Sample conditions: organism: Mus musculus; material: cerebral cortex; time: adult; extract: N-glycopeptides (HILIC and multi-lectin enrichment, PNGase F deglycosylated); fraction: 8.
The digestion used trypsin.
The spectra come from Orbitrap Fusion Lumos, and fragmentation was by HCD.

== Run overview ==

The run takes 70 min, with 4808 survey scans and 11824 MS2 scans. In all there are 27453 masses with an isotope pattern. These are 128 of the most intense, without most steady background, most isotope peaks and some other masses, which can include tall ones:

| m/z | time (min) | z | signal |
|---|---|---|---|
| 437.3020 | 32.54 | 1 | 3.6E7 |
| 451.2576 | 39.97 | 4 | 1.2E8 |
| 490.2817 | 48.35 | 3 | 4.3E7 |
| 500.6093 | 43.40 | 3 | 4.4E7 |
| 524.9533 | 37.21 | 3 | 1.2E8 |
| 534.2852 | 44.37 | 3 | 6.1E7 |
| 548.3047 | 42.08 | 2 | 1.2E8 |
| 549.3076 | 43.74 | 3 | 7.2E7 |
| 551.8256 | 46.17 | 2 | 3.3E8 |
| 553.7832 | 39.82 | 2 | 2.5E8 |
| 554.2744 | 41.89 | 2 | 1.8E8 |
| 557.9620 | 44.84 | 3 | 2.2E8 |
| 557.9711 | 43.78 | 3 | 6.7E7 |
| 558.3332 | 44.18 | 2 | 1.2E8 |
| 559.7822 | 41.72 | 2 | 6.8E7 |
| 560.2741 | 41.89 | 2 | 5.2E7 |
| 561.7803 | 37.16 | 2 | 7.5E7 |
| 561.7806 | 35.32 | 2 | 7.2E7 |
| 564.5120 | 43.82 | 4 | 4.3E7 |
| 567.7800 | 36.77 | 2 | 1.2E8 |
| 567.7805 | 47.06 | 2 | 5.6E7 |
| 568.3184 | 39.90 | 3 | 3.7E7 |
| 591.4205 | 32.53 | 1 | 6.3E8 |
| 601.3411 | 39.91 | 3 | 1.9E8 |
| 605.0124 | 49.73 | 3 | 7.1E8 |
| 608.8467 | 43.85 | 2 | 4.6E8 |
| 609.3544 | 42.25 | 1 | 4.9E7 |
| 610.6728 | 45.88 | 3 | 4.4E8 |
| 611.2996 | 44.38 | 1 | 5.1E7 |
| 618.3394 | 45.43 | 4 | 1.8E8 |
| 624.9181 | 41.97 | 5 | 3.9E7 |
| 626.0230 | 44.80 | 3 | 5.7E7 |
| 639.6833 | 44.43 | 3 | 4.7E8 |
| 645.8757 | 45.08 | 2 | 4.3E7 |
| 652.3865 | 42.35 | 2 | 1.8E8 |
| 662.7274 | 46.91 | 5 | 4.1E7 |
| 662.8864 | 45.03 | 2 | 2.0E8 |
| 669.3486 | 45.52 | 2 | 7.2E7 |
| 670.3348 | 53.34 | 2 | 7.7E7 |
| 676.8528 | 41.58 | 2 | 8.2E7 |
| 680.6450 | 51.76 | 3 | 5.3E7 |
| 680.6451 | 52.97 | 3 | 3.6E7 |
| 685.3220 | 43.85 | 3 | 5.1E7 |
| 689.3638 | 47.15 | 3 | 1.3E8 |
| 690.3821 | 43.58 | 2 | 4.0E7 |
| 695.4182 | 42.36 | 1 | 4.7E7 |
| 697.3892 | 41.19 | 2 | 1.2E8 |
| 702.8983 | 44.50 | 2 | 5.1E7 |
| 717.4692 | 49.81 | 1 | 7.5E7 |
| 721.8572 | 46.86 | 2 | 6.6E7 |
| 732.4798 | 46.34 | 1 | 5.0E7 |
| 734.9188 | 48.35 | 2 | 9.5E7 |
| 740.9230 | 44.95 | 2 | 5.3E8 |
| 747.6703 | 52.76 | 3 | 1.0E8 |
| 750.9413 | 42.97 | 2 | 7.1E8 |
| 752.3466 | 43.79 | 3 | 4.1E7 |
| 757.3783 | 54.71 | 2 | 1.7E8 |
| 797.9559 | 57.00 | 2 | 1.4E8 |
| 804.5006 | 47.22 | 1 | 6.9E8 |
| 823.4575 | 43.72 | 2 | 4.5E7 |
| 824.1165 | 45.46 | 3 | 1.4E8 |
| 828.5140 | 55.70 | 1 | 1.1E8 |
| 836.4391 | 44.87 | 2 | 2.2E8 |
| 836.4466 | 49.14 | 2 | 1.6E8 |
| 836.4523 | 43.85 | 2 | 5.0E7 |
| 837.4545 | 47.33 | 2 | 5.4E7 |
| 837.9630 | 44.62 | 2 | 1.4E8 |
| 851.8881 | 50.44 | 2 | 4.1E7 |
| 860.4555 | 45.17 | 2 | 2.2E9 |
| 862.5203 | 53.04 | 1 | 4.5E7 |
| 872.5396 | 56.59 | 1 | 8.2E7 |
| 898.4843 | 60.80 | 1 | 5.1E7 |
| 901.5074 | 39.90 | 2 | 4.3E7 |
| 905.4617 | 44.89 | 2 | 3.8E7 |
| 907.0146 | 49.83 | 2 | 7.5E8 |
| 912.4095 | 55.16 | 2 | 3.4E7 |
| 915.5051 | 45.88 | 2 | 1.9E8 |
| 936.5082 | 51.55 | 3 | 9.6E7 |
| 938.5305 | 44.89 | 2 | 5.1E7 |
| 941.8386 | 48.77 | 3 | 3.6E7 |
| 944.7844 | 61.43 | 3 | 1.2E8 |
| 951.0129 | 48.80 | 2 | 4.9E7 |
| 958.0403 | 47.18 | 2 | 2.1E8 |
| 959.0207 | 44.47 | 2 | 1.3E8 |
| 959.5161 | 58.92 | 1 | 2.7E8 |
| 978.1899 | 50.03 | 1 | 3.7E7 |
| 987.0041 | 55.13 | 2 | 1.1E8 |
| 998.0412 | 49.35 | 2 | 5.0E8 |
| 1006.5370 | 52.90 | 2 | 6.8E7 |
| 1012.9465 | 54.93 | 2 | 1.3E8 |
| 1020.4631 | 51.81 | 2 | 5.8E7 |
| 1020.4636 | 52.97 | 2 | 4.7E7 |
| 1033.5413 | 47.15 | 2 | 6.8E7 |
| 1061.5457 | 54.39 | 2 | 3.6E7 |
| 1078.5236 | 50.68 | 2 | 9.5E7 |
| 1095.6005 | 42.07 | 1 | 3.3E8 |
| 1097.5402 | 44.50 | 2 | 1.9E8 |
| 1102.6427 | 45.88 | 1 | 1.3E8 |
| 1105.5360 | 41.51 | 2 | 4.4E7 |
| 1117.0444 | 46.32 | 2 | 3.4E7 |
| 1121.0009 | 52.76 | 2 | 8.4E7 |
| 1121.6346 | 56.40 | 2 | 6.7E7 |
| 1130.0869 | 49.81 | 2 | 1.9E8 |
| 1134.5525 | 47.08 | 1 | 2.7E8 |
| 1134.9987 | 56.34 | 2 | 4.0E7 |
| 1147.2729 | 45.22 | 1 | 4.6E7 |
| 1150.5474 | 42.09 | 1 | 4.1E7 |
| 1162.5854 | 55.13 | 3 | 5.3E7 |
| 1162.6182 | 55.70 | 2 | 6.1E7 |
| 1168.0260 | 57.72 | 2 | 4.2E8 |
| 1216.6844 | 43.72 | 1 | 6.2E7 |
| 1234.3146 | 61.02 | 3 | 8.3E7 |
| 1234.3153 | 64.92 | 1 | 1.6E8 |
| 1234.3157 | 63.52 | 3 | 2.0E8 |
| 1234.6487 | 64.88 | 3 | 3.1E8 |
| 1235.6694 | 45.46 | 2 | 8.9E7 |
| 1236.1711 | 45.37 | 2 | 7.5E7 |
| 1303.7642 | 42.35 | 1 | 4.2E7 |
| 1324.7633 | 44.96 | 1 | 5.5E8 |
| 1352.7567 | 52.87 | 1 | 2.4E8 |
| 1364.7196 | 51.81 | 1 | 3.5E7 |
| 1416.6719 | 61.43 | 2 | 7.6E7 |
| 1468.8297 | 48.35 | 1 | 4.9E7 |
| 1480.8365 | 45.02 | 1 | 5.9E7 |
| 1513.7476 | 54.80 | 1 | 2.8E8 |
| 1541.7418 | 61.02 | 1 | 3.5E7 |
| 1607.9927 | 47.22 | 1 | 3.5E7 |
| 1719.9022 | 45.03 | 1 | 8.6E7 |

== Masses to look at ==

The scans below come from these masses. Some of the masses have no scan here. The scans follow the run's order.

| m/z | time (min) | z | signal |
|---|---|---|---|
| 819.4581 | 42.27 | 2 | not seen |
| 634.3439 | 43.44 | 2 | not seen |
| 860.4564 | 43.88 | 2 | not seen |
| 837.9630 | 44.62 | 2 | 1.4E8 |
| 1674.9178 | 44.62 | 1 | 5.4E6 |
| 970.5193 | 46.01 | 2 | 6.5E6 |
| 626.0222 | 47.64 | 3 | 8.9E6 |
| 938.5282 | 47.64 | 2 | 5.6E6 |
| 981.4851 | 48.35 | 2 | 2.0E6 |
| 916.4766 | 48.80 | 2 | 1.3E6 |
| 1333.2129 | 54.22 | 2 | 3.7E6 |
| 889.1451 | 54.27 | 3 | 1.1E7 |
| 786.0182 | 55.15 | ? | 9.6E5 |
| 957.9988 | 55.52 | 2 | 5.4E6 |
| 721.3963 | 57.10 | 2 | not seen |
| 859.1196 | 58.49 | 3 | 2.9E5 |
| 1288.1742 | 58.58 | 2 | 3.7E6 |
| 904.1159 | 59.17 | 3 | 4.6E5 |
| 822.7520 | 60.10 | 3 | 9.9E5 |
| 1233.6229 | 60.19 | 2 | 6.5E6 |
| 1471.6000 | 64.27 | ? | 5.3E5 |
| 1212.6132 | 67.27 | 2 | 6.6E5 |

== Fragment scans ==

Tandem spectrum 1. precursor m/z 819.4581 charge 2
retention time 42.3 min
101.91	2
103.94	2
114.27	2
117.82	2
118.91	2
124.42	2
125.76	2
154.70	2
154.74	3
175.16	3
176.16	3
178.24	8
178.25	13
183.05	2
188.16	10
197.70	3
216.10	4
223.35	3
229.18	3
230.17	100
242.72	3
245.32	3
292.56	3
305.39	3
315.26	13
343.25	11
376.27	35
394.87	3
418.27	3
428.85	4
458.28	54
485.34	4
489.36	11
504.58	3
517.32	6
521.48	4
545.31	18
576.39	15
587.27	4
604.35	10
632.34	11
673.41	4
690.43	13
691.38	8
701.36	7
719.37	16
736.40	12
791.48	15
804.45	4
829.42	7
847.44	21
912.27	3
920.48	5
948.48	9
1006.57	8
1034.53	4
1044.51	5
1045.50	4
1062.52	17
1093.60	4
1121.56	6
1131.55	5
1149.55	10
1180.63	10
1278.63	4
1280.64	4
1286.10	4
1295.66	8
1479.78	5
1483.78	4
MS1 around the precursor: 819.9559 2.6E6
Peak assignments: 216.10 = internal SQ; 230.17 = tag ion; 315.26 = a1; 343.25 = b1; 376.27 = y1; 458.28 = b2; 489.36 = y2; 517.32 = a3; 545.31 = b3; 576.39 = y3; 604.35 = a4; 632.34 = b4; 673.41 = y4-NH3; 690.43 = y4; 691.38 = a5; 701.36 = b5-H2O; 719.37 = b5; 791.48 = y5; 829.42 = b6-H2O; 847.44 = b6; 920.48 = a7; 948.48 = b7; 1006.57 = y7; 1034.53 = a8; 1044.51 = b8-H2O; 1045.50 = b8-NH3; 1062.52 = b8; 1093.60 = y8; 1121.56 = a9; 1131.55 = b9-H2O; 1149.55 = b9; 1180.63 = y9; 1278.63 = y10-NH3; 1295.66 = y10
Candidate: [TMT6plex]-LN[Deamidated]SSSQTNSLK[TMT6plex]
Probability: 99%

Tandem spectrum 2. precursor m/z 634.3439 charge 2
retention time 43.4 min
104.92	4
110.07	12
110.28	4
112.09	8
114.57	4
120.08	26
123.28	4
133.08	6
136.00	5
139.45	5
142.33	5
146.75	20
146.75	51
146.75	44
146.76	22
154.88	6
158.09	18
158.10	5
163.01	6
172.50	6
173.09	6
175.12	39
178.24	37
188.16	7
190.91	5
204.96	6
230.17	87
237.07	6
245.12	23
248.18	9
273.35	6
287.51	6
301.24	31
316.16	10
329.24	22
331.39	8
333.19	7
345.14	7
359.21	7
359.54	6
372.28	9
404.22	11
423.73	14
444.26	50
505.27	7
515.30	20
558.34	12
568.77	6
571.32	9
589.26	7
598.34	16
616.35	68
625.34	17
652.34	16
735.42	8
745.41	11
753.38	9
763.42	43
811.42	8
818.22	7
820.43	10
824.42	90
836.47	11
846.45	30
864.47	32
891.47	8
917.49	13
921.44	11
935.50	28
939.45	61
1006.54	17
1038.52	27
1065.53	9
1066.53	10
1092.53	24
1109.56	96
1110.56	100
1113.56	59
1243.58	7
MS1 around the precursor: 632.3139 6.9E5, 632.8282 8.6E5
Peak assignments: 112.09 = immonium R-NH3; 120.08 = immonium F; 158.09 = y1-NH3; 173.09 = internal AT; 175.12 = y1; 230.17 = tag ion; 245.12 = y2-NH3; 301.24 = a1; 316.16 = y3-NH3; 329.24 = b1; 333.19 = y3; 404.22 = y4; 444.26 = b2; 505.27 = y5; 515.30 = b3; 598.34 = b4-H2O; 616.35 = b4; 625.34 = p-H2O^2; 652.34 = y6; 735.42 = a5; 745.41 = b5-H2O; 753.38 = y7; 763.42 = b5; 824.42 = y8; 836.47 = a6; 846.45 = b6-H2O; 864.47 = b6; 917.49 = b7-H2O; 921.44 = y9-H2O; 935.50 = b7; 939.45 = y9; 1006.54 = b8
Candidate: [TMT6plex]-VN[Deamidated]ATFTAASR
Probability: 99%

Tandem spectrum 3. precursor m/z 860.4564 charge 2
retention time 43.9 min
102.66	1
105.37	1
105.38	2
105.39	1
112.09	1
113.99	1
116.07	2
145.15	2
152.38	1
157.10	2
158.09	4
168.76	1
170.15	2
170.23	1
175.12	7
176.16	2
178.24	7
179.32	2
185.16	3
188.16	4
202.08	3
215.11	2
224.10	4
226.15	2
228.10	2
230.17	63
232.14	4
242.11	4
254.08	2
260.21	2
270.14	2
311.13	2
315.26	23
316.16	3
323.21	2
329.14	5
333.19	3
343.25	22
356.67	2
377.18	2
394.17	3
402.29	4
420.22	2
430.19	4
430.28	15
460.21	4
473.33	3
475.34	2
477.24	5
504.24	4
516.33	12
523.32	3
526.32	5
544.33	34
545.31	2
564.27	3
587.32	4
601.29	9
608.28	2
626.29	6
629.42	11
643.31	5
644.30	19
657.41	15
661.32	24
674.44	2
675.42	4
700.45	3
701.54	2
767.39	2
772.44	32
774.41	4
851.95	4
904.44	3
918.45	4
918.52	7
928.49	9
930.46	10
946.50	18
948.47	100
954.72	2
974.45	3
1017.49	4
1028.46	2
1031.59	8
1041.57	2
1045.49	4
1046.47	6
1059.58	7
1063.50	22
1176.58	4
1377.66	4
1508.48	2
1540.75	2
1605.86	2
Peak assignments: 112.09 = immonium R-NH3; 158.09 = y1-NH3; 175.12 = y1; 202.08 = internal SN; 215.11 = y2-NH3; 224.10 = internal PSG-H2O; 230.17 = tag ion; 232.14 = y2; 242.11 = internal PSG; 315.26 = a1; 316.16 = y3-NH3; 329.14 = internal PSGS; 333.19 = y3; 343.25 = b1; 402.29 = a2; 420.22 = y4; 430.19 = internal SNID; 430.28 = b2; 460.21 = y5-NH3; 477.24 = y5; 516.33 = a3; 526.32 = b3-H2O; 544.33 = b3; 564.27 = y6; 629.42 = a4; 643.31 = y7-H2O; 644.30 = y7-NH3; 657.41 = b4; 661.32 = y7; 772.44 = b5; 774.41 = y8; 851.95 = p-NH3^2; 918.52 = a7; 928.49 = b7-H2O; 930.46 = y10-H2O; 946.50 = b7; 948.47 = y10; 1031.59 = a8; 1041.57 = b8-H2O; 1045.49 = y11-H2O; 1046.47 = y11-NH3; 1059.58 = b8; 1063.50 = y11; 1176.58 = y12; 1377.66 = y14
Candidate: [TMT6plex]-ISNIDSSIPSGSTGR
Probability: 99%

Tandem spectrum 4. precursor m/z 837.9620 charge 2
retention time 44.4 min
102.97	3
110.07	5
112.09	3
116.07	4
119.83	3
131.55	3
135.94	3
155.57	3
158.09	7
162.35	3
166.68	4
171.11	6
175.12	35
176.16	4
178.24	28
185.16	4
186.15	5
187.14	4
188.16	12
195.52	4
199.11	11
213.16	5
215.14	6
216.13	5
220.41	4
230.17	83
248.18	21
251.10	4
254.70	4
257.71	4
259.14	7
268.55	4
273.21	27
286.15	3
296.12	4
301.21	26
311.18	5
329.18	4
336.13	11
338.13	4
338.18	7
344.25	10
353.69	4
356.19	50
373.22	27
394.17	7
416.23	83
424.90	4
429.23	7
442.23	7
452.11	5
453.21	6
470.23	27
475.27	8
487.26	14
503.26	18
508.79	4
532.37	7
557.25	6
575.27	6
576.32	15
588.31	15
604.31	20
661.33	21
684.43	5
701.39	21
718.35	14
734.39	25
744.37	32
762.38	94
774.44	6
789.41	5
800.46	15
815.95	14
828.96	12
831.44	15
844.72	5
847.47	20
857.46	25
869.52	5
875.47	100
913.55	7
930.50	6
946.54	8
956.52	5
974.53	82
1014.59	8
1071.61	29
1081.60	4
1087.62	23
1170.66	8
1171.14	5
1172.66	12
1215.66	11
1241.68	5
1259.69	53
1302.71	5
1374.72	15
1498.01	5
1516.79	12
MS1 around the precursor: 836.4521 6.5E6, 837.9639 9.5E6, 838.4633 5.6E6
Peak assignments: 112.09 = immonium R-NH3; 158.09 = y1-NH3; 171.11 = internal PT-CO; 175.12 = y1; 185.16 = internal LV-CO; 187.14 = internal TL-CO; 199.11 = internal PT; 213.16 = internal LV; 215.14 = internal TL; 230.17 = tag ion; 259.14 = y2-NH3; 273.21 = a1; 301.21 = b1; 329.18 = internal ITN; 356.19 = y3-NH3; 373.22 = y3; 416.23 = b2; 470.23 = y4-NH3; 475.27 = a3; 487.26 = y4; 503.26 = b3; 576.32 = a4; 588.31 = y5; 604.31 = b4; 661.33 = b5; 701.39 = y6; 734.39 = a6; 744.37 = b6-H2O; 762.38 = b6; 800.46 = y7; 828.96 = p-H2O^2; 847.47 = a7; 857.46 = b7-H2O; 875.47 = b7; 913.55 = y8; 946.54 = a8; 956.52 = b8-H2O; 974.53 = b8; 1014.59 = y9; 1071.61 = y10; 1087.62 = b9; 1170.66 = b10-H2O; 1172.66 = y11; 1241.68 = y12-H2O; 1259.69 = y12; 1302.71 = b11; 1374.72 = y13
Candidate: [TMT6plex]-AN[Deamidated]STGTLVITNPTR
Probability: 99%

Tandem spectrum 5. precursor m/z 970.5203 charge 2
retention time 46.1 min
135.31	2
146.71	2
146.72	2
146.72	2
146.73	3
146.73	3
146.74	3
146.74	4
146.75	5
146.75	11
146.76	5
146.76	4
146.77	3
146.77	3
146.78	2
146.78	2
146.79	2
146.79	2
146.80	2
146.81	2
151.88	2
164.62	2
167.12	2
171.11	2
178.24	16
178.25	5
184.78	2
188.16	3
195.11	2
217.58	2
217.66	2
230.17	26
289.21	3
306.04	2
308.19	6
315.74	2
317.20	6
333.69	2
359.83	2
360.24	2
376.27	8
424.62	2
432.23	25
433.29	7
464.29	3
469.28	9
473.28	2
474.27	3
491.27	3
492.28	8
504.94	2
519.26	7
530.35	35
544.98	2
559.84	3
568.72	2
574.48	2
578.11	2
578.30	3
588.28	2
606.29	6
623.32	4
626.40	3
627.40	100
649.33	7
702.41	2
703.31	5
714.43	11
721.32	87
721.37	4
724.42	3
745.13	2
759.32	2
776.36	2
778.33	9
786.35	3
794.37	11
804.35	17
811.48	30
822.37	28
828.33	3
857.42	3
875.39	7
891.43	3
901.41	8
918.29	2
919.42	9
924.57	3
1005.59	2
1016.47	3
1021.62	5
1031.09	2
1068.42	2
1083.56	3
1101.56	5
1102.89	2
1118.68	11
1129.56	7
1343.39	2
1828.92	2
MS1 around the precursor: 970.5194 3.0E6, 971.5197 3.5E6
Peak assignments: 167.12 = internal PP-CO; 195.11 = internal PP; 230.17 = tag ion; 289.21 = a1; 308.19 = internal PPL; 317.20 = b1; 376.27 = y1; 432.23 = b2; 433.29 = y2; 491.27 = a3; 492.28 = internal PPLPS; 519.26 = b3; 530.35 = y3; 559.84 = y9^2; 578.30 = a4; 588.28 = b4-H2O; 606.29 = b4; 627.40 = y4; 703.31 = b5-H2O; 714.43 = y5; 721.32 = b5; 794.37 = a6; 804.35 = b6-H2O; 811.48 = y6; 822.37 = b6; 891.43 = a7; 901.41 = b7-H2O; 919.42 = b7; 924.57 = y7; 1016.47 = b8; 1021.62 = y8; 1101.56 = a9; 1118.68 = y9; 1129.56 = b9
Candidate: [TMT6plex]-SN[Deamidated]SSDTPPLPSPPGK[TMT6plex]
Probability: 99%

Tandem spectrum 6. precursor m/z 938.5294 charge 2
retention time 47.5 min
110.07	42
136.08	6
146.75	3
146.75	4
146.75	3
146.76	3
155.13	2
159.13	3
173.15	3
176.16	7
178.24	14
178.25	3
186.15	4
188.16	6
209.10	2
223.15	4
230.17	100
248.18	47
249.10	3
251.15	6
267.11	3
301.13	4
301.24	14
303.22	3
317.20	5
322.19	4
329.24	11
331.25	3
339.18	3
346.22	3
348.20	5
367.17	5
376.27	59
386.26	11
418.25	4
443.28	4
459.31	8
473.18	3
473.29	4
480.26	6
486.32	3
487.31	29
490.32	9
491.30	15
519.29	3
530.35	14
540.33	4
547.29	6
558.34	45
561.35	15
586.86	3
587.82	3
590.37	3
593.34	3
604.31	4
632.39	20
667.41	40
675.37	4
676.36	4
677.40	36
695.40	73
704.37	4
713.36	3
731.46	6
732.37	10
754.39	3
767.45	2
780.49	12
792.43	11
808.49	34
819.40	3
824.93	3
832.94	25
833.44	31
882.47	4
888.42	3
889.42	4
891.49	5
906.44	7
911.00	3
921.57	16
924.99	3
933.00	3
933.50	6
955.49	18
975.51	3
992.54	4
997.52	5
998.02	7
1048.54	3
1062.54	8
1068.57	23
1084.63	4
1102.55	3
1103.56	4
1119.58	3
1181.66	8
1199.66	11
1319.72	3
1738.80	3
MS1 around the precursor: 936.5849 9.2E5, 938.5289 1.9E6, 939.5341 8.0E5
Peak assignments: 110.07 = immonium H; 136.08 = immonium Y; 209.10 = internal AH; 223.15 = internal HI-CO; 230.17 = tag ion; 251.15 = internal HI; 301.24 = a1; 322.19 = internal AHI; 329.24 = b1; 367.17 = internal GTAH; 376.27 = y1; 386.26 = b2; 459.31 = a3; 473.29 = y2-H2O; 487.31 = b3; 491.30 = y2; 530.35 = a4; 540.33 = b4-H2O; 558.34 = b4; 590.37 = y3; 667.41 = a5; 677.40 = y4; 695.40 = b5; 780.49 = a6; 792.43 = y5; 808.49 = b6; 921.57 = b7; 955.49 = y6; 1068.57 = y7; 1084.63 = b8; 1181.66 = y8; 1199.66 = b9
Candidate: [TMT6plex]-VGTAHIIYN[Deamidated]SVDK[TMT6plex]
Probability: 99%

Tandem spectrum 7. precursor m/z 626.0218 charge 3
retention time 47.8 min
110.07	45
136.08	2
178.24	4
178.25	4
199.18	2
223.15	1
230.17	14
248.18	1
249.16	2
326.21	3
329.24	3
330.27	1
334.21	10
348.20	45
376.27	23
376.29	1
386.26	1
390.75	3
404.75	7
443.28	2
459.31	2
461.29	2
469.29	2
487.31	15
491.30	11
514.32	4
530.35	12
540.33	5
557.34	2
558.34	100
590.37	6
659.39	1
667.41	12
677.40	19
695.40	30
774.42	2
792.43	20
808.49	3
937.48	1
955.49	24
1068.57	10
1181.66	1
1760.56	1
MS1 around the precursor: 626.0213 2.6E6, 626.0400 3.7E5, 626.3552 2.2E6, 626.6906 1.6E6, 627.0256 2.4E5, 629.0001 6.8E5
The same neutral mass as scan 6, at another charge and at about the same time. The peaks in common include scan 6's y1, y2, y3, y4, y5, y6, y7 and y8.
Peak assignments: 110.07 = immonium H; 136.08 = immonium Y; 230.17 = tag ion; 329.24 = b1; 348.20 = b5^2; 376.27 = y1; 386.26 = b2; 404.75 = b6^2; 459.31 = a3; 461.29 = b7^2; 469.29 = b3-H2O; 487.31 = b3; 491.30 = y2; 530.35 = a4; 540.33 = b4-H2O; 558.34 = b4; 590.37 = y3; 659.39 = y4-H2O; 667.41 = a5; 677.40 = y4; 695.40 = b5; 774.42 = y12^2; 792.43 = y5; 808.49 = b6; 937.48 = y6-H2O; 955.49 = y6; 1068.57 = y7; 1181.66 = y8
Candidate: [TMT6plex]-VGTAHIIYN[Deamidated]SVDK[TMT6plex]
Probability: 99%

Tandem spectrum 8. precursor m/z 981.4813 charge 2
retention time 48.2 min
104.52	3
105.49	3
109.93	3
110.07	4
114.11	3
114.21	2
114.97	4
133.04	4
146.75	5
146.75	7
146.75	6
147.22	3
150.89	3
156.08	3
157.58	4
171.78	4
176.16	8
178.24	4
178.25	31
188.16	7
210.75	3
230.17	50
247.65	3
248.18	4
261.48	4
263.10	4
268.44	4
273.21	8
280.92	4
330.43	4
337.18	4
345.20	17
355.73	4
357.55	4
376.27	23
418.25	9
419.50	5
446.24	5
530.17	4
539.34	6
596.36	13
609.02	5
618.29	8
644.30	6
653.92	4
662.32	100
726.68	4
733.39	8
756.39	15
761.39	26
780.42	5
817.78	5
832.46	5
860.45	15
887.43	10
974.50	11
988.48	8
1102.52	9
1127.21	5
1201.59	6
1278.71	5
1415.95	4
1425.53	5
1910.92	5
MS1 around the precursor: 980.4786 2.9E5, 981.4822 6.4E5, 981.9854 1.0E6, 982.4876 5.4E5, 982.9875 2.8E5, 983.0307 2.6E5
Peak assignments: 133.04 = immonium C(cam); 230.17 = tag ion; 345.20 = b1; 376.27 = y1; 418.25 = a2; 446.24 = b2; 539.34 = y2; 596.36 = y3; 644.30 = b4-H2O; 662.32 = b4; 733.39 = a5; 756.39 = y4; 761.39 = b5; 832.46 = a6; 860.45 = b6; 887.43 = y5; 974.50 = b7; 988.48 = y6; 1102.52 = y7; 1201.59 = y8
Candidate: [TMT6plex]-N[Deamidated]TTDVVNTMC[Carbamidomethyl]GYK[TMT6plex]
Probability: 99%

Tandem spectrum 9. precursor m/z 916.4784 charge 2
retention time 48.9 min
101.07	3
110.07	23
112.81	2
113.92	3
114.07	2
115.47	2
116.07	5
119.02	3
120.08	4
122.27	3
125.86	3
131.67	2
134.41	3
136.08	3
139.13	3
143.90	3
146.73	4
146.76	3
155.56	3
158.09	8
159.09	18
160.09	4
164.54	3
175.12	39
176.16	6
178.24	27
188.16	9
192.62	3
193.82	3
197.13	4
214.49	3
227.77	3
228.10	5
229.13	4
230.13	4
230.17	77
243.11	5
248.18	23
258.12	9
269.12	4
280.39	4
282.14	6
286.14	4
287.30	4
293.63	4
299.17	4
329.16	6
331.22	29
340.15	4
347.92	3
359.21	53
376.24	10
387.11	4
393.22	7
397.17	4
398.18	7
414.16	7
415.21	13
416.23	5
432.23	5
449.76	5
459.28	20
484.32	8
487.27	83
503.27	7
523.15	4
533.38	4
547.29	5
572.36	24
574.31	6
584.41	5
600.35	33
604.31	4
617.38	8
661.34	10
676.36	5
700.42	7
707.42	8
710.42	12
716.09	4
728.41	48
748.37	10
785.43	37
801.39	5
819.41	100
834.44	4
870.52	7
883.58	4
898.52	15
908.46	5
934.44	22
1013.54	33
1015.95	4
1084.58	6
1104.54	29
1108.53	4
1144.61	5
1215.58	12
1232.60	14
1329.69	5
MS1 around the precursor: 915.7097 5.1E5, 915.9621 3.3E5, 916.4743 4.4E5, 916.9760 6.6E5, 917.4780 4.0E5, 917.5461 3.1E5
Peak assignments: 101.07 = immonium Q; 158.09 = y1-NH3; 159.09 = immonium W; 175.12 = y1; 229.13 = y2-NH3; 230.13 = internal AW-CO; 230.17 = tag ion; 258.12 = internal AW; 286.14 = internal GIN[Deamidated]; 299.17 = internal LQG; 329.16 = internal AAW; 331.22 = a1; 359.21 = b1; 415.21 = y3-NH3; 432.23 = y3; 459.28 = a2; 487.27 = b2; 503.27 = y4; 572.36 = a3; 574.31 = y5; 600.35 = b3; 661.34 = y6; 700.42 = a4; 728.41 = b4; 748.37 = y7; 785.43 = b5; 801.39 = y8-H2O; 819.41 = y8; 870.52 = a6; 898.52 = b6; 934.44 = y9; 1013.54 = b7; 1084.58 = b8; 1104.54 = y11; 1215.58 = y12-NH3; 1232.60 = y12; 1329.69 = b11
Candidate: [TMT6plex]-EQLQGIN[Deamidated]ASSAAWAR
Probability: 99%

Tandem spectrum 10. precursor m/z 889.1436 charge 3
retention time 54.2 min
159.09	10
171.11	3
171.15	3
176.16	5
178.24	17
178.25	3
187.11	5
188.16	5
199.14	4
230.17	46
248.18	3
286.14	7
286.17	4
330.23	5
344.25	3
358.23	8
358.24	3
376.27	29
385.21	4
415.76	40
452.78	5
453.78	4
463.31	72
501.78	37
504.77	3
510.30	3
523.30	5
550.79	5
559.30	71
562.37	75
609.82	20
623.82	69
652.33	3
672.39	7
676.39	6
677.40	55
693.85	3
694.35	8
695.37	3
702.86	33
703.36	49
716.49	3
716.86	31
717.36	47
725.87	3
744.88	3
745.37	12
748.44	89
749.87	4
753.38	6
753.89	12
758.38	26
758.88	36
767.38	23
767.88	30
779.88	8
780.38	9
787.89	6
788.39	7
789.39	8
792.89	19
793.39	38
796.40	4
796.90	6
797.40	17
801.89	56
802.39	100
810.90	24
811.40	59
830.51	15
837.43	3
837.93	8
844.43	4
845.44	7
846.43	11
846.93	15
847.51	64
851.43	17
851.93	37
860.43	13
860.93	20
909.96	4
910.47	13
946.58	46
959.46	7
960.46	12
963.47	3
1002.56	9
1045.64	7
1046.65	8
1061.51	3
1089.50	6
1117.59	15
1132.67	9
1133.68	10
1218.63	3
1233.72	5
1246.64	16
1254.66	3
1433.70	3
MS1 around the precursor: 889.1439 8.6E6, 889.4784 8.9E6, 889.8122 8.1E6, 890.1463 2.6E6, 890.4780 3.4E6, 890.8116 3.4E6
Peak assignments: 159.09 = immonium W; 171.11 = internal VA; 171.15 = internal VV-CO; 187.11 = internal SV; 199.14 = internal VV; 230.17 = tag ion; 286.14 = internal VAN[Deamidated]; 286.17 = internal SVV; 330.23 = a1; 358.23 = b1; 358.24 = b2^2; 376.27 = y1; 385.21 = internal VVAN[Deamidated]; 415.76 = b3^2; 463.31 = y2; 501.78 = b5^2; 559.30 = b6^2; 562.37 = y3; 623.82 = b7^2; 677.40 = y4; 716.86 = b8^2; 717.36 = b8^2 13C; 748.44 = y5; 758.38 = b9-H2O^2; 758.88 = b9-H2O^2 13C; 767.38 = b9^2; 767.88 = b9^2 13C; 801.89 = b10-H2O^2; 802.39 = b10-H2O^2 13C; 810.90 = b10^2; 830.51 = b3; 847.51 = y6; 851.43 = b11-H2O^2; 860.43 = b11^2; 860.93 = b11^2 13C; 909.96 = b12^2; 946.58 = y7; 1002.56 = b5; 1045.64 = y8; 1046.65 = y8 13C; 1117.59 = b6; 1132.67 = y9; 1133.68 = y9 13C; 1218.63 = a7; 1233.72 = y10; 1246.64 = b7
Candidate: [TMT6plex]-QK[TMT6plex]DGDDEWTSVVVAN[Deamidated]VSK[TMT6plex]
Probability: 99%

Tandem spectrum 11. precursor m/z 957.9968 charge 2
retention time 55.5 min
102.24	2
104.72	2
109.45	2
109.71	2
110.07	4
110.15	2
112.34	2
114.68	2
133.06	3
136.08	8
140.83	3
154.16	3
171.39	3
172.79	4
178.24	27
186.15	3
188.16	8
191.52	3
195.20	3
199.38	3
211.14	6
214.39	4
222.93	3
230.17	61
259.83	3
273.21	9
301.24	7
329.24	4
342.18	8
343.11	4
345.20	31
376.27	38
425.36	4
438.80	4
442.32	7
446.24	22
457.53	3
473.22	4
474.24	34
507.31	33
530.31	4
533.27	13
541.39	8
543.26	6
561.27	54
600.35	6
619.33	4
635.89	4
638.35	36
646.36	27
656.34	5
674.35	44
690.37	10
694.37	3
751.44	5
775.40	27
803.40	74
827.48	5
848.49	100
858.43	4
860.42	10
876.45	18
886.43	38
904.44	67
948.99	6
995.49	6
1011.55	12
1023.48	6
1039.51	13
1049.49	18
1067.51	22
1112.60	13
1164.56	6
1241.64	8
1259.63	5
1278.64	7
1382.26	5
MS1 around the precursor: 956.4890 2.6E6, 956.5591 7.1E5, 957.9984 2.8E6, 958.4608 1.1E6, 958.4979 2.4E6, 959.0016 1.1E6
Peak assignments: 136.08 = immonium Y; 211.14 = internal PL; 230.17 = tag ion; 342.18 = internal PLM; 345.20 = b1; 376.27 = y1; 446.24 = a2; 473.22 = internal PLMM; 474.24 = b2; 507.31 = y2; 533.27 = a3; 543.26 = b3-H2O; 561.27 = b3; 638.35 = y3; 646.36 = a4; 656.34 = b4-H2O; 674.35 = b4; 751.44 = y4; 775.40 = a5; 803.40 = b5; 848.49 = y5; 876.45 = a6; 886.43 = b6-H2O; 904.44 = b6; 948.99 = p-H2O^2; 1011.55 = y6; 1039.51 = a7; 1049.49 = b7-H2O; 1067.51 = b7; 1112.60 = y7; 1164.56 = b8; 1241.64 = y8; 1259.63 = b9-H2O
Candidate: [TMT6plex]-N[Deamidated]ESLETYPLMMK[TMT6plex]
Probability: 99%

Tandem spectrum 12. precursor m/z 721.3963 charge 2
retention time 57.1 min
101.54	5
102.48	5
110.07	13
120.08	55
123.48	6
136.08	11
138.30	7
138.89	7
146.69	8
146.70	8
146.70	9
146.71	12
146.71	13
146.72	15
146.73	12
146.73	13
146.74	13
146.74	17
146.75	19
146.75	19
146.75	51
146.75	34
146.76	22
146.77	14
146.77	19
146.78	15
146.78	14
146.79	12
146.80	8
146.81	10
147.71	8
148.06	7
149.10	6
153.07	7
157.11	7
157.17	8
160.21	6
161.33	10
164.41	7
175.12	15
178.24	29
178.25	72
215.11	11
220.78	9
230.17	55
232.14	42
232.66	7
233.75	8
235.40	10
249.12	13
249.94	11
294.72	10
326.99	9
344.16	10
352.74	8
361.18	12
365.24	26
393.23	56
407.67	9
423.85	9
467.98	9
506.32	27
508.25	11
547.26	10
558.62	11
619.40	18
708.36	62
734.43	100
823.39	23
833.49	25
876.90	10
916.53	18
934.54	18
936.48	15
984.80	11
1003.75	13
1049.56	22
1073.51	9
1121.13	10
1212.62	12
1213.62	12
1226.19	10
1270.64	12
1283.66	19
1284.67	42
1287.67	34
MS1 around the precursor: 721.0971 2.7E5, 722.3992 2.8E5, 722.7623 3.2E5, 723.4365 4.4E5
Peak assignments: 120.08 = immonium F; 136.08 = immonium Y; 157.11 = y1-H2O; 175.12 = y1; 215.11 = y2-NH3; 230.17 = tag ion; 232.14 = y2; 344.16 = y3-NH3; 361.18 = y3; 365.24 = a1; 393.23 = b1; 506.32 = b2; 508.25 = y4; 619.40 = b3; 708.36 = y6; 734.43 = b4; 823.39 = y7; 833.49 = b5; 916.53 = b6-H2O; 934.54 = b6; 936.48 = y8; 1049.56 = y9
Candidate: [TMT6plex]-YLIN[Deamidated]VTFEGR
Probability: 99%

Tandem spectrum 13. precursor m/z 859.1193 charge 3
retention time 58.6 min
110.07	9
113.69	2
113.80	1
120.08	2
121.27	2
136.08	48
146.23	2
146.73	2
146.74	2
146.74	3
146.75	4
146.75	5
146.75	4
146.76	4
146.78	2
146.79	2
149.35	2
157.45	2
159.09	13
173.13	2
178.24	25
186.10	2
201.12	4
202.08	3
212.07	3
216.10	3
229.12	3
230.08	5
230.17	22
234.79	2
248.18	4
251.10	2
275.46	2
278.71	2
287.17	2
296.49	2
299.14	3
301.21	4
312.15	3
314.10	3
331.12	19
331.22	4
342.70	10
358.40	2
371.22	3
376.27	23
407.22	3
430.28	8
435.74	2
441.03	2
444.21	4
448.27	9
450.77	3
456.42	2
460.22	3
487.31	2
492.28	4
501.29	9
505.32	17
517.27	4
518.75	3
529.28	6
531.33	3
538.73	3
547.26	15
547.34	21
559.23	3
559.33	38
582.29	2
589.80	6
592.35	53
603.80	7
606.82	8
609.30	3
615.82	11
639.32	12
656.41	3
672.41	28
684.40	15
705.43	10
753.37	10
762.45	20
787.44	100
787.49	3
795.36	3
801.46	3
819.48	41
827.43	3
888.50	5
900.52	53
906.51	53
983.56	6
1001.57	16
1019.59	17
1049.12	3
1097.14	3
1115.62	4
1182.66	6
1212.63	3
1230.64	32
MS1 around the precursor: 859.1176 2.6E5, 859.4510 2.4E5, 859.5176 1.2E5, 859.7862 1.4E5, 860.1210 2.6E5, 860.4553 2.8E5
Peak assignments: 136.08 = immonium Y; 173.13 = internal LS-CO; 201.12 = internal LS; 202.08 = internal SGG; 216.10 = internal TN; 229.12 = internal VE; 230.08 = internal ND; 230.17 = tag ion; 331.12 = internal TND; 331.22 = b1; 376.27 = y1; 430.28 = b2; 444.21 = internal N[Deamidated]LTN; 487.31 = y2-H2O; 501.29 = y8-H2O^2; 505.32 = y2; 531.33 = a3; 559.33 = b3; 592.35 = y3; 672.41 = b4; 705.43 = y4; 762.45 = y5; 787.44 = b5; 801.46 = y6-H2O; 819.48 = y6; 888.50 = y7-H2O; 900.52 = b6; 906.51 = y7; 983.56 = b7-H2O; 1001.57 = b7; 1019.59 = y8; 1115.62 = b8; 1182.66 = y9; 1212.63 = b9-H2O; 1230.64 = b9
Candidate: [TMT6plex]-TVEIN[Deamidated]LTNDYYLSGGLSEK[TMT6plex]
Probability: 99%

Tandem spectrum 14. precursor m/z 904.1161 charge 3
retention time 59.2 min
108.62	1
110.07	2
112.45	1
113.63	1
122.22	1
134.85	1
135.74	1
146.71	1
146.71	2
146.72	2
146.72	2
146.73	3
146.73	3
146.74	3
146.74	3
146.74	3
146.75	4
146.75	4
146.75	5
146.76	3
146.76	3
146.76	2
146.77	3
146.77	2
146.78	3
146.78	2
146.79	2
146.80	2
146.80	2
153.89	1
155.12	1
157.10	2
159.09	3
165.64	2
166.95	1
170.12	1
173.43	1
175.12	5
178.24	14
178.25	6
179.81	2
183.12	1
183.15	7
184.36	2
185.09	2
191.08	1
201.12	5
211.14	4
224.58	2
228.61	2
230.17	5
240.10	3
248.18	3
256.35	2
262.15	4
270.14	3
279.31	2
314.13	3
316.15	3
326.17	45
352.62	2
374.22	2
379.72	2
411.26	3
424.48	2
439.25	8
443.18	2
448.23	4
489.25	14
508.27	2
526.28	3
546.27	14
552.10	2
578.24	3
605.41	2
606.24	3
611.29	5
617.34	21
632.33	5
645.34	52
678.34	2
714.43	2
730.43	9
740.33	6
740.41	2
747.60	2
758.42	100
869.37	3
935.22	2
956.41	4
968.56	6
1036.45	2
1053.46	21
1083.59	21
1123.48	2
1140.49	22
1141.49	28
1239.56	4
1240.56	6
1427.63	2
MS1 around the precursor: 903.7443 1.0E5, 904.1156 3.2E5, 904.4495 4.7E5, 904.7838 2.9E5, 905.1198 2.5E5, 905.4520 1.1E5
Peak assignments: 157.10 = internal GV; 159.09 = immonium W; 175.12 = y1; 183.15 = internal LP-CO; 185.09 = internal SP; 201.12 = internal LS; 211.14 = internal LP; 230.17 = tag ion; 262.15 = y2; 314.13 = internal PSE; 316.15 = internal N[Deamidated]LS; 326.17 = internal PLN[Deamidated]; 374.22 = b2; 439.25 = internal LPLN[Deamidated]; 443.18 = internal PSEE; 448.23 = y3; 489.25 = b3; 526.28 = internal PLN[Deamidated]LS; 546.27 = b4; 606.24 = internal PSEEY; 611.29 = y4; 617.34 = a5; 645.34 = b5; 730.43 = a6; 740.33 = y5; 740.41 = b6-H2O; 758.42 = b6; 869.37 = y6; 956.41 = y7; 968.56 = b8; 1053.46 = y8; 1083.59 = b9; 1140.49 = y9; 1141.49 = y9 13C; 1239.56 = y10; 1240.56 = y10 13C; 1427.63 = y12
Candidate: [TMT6plex]-SGN[Deamidated]GVLPLN[Deamidated]LSSTVSPSEEYWSR
Probability: 98%

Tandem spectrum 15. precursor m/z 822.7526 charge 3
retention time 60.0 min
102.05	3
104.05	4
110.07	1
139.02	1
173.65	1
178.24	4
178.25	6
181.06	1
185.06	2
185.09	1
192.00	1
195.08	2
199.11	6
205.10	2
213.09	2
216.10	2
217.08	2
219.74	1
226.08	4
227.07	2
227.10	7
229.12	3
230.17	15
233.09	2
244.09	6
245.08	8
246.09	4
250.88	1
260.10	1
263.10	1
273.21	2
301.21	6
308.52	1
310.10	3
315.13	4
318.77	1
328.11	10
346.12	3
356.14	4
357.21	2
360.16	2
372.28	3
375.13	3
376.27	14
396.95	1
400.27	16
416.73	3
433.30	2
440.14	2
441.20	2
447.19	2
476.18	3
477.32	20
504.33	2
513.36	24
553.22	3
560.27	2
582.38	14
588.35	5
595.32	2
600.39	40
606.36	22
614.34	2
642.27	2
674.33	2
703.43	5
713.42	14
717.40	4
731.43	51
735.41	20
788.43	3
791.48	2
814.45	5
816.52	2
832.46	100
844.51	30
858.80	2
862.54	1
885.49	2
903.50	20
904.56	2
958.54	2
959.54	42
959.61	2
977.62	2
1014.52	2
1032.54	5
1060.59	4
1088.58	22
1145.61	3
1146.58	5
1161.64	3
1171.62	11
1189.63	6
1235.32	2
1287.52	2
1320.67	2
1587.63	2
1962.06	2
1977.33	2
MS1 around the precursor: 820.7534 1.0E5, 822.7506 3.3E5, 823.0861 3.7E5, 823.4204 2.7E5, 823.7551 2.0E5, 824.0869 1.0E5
Peak assignments: 102.05 = immonium E; 104.05 = immonium M; 199.11 = internal PE-CO; 205.10 = internal TM-CO; 216.10 = internal NE-CO; 217.08 = internal N[Deamidated]E-CO; 226.08 = internal NE-H2O; 227.07 = internal N[Deamidated]E-H2O; 227.10 = internal PE; 229.12 = internal LN[Deamidated]; 230.17 = tag ion; 233.09 = internal TM; 244.09 = internal NE; 245.08 = internal N[Deamidated]E; 246.09 = internal MN; 273.21 = a1; 301.21 = b1; 315.13 = internal NEA; 328.11 = internal N[Deamidated]ET-H2O; 346.12 = internal N[Deamidated]ET; 356.14 = internal PEE; 360.16 = internal MLN[Deamidated]; 372.28 = a2; 375.13 = internal MNE; 376.27 = y1; 400.27 = b2; 416.73 = y5^2; 447.19 = internal SMLN[Deamidated]; 476.18 = internal ETMN; 477.32 = y2; 513.36 = b3; 582.38 = b4-H2O; 588.35 = y3-H2O; 600.39 = b4; 606.36 = y3; 703.43 = a5; 713.42 = b5-H2O; 717.40 = y4-H2O; 731.43 = b5; 735.41 = y4; 814.45 = y5-H2O; 816.52 = a6; 832.46 = y5; 844.51 = b6; 885.49 = y6-H2O; 903.50 = y6; 959.54 = b7; 1014.52 = y7-H2O; 1032.54 = y7; 1060.59 = a8; 1088.58 = b8; 1146.58 = y8; 1161.64 = a9; 1171.62 = b9-H2O; 1189.63 = b9; 1320.67 = b10
Candidate: [TMT6plex]-AVISMLN[Deamidated]ETMNEAPEETK[TMT6plex]
Probability: 99%

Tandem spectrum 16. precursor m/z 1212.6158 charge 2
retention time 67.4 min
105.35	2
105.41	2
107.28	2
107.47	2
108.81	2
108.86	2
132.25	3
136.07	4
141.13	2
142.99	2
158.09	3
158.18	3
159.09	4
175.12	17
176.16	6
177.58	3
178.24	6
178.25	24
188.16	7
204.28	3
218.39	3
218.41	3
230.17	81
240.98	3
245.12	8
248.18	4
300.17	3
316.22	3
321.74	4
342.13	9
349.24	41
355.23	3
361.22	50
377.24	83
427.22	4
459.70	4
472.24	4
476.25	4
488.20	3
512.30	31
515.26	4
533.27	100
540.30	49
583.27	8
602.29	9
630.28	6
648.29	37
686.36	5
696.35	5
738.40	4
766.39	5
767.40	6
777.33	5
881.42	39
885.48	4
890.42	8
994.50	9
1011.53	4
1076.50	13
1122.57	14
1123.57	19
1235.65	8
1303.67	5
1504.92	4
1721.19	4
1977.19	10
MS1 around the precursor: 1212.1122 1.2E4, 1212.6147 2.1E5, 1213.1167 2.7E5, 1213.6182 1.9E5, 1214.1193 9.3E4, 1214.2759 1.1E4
Peak assignments: 136.07 = immonium Y; 158.09 = y1-NH3; 159.09 = immonium W; 175.12 = y1; 230.17 = tag ion; 245.12 = y2-NH3; 300.17 = internal IW; 342.13 = internal PED; 349.24 = a1; 355.23 = internal LQL; 361.22 = y3; 377.24 = b1; 476.25 = y4; 512.30 = a2; 515.26 = y5-H2O; 533.27 = y5; 540.30 = b2; 583.27 = internal PEDLQ; 630.28 = y6-H2O; 648.29 = y6; 696.35 = internal PEDLQL; 738.40 = a4; 766.39 = b4; 777.33 = y7; 881.42 = b5; 890.42 = y8; 994.50 = b6; 1076.50 = y9; 1122.57 = b7; 1123.57 = b7 13C; 1235.65 = b8
Candidate: [TMT6plex]-FYPEDLQLIWLEN[Deamidated]GN[Deamidated]VSR
Probability: 99%

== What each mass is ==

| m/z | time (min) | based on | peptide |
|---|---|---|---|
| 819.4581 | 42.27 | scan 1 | [TMT6plex]-LN[Deamidated]SSSQTNSLK[TMT6plex] |
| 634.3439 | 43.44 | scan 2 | [TMT6plex]-VN[Deamidated]ATFTAASR |
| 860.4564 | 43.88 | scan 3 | [TMT6plex]-ISNIDSSIPSGSTGR |
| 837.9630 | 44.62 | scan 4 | [TMT6plex]-AN[Deamidated]STGTLVITNPTR |
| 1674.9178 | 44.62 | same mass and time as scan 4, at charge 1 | [TMT6plex]-AN[Deamidated]STGTLVITNPTR |
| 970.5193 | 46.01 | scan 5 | [TMT6plex]-SN[Deamidated]SSDTPPLPSPPGK[TMT6plex] |
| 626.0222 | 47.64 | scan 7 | [TMT6plex]-VGTAHIIYN[Deamidated]SVDK[TMT6plex] |
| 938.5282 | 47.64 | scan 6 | [TMT6plex]-VGTAHIIYN[Deamidated]SVDK[TMT6plex] |
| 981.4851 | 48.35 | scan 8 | [TMT6plex]-N[Deamidated]TTDVVNTMC[Carbamidomethyl]GYK[TMT6plex] |
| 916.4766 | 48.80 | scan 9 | [TMT6plex]-EQLQGIN[Deamidated]ASSAAWAR |
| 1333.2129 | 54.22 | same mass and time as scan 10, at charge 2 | [TMT6plex]-QK[TMT6plex]DGDDEWTSVVVAN[Deamidated]VSK[TMT6plex] |
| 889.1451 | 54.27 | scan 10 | [TMT6plex]-QK[TMT6plex]DGDDEWTSVVVAN[Deamidated]VSK[TMT6plex] |
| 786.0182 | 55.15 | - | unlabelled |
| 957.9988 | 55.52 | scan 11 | [TMT6plex]-N[Deamidated]ESLETYPLMMK[TMT6plex] |
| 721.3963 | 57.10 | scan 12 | [TMT6plex]-YLIN[Deamidated]VTFEGR |
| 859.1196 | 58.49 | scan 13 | [TMT6plex]-TVEIN[Deamidated]LTNDYYLSGGLSEK[TMT6plex] |
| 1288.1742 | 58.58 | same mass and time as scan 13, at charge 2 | [TMT6plex]-TVEIN[Deamidated]LTNDYYLSGGLSEK[TMT6plex] |
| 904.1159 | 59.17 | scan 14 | [TMT6plex]-SGN[Deamidated]GVLPLN[Deamidated]LSSTVSPSEEYWSR |
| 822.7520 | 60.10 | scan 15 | [TMT6plex]-AVISMLN[Deamidated]ETMNEAPEETK[TMT6plex] |
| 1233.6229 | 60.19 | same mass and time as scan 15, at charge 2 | [TMT6plex]-AVISMLN[Deamidated]ETMNEAPEETK[TMT6plex] |
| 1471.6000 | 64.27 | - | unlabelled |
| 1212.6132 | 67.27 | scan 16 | [TMT6plex]-FYPEDLQLIWLEN[Deamidated]GN[Deamidated]VSR |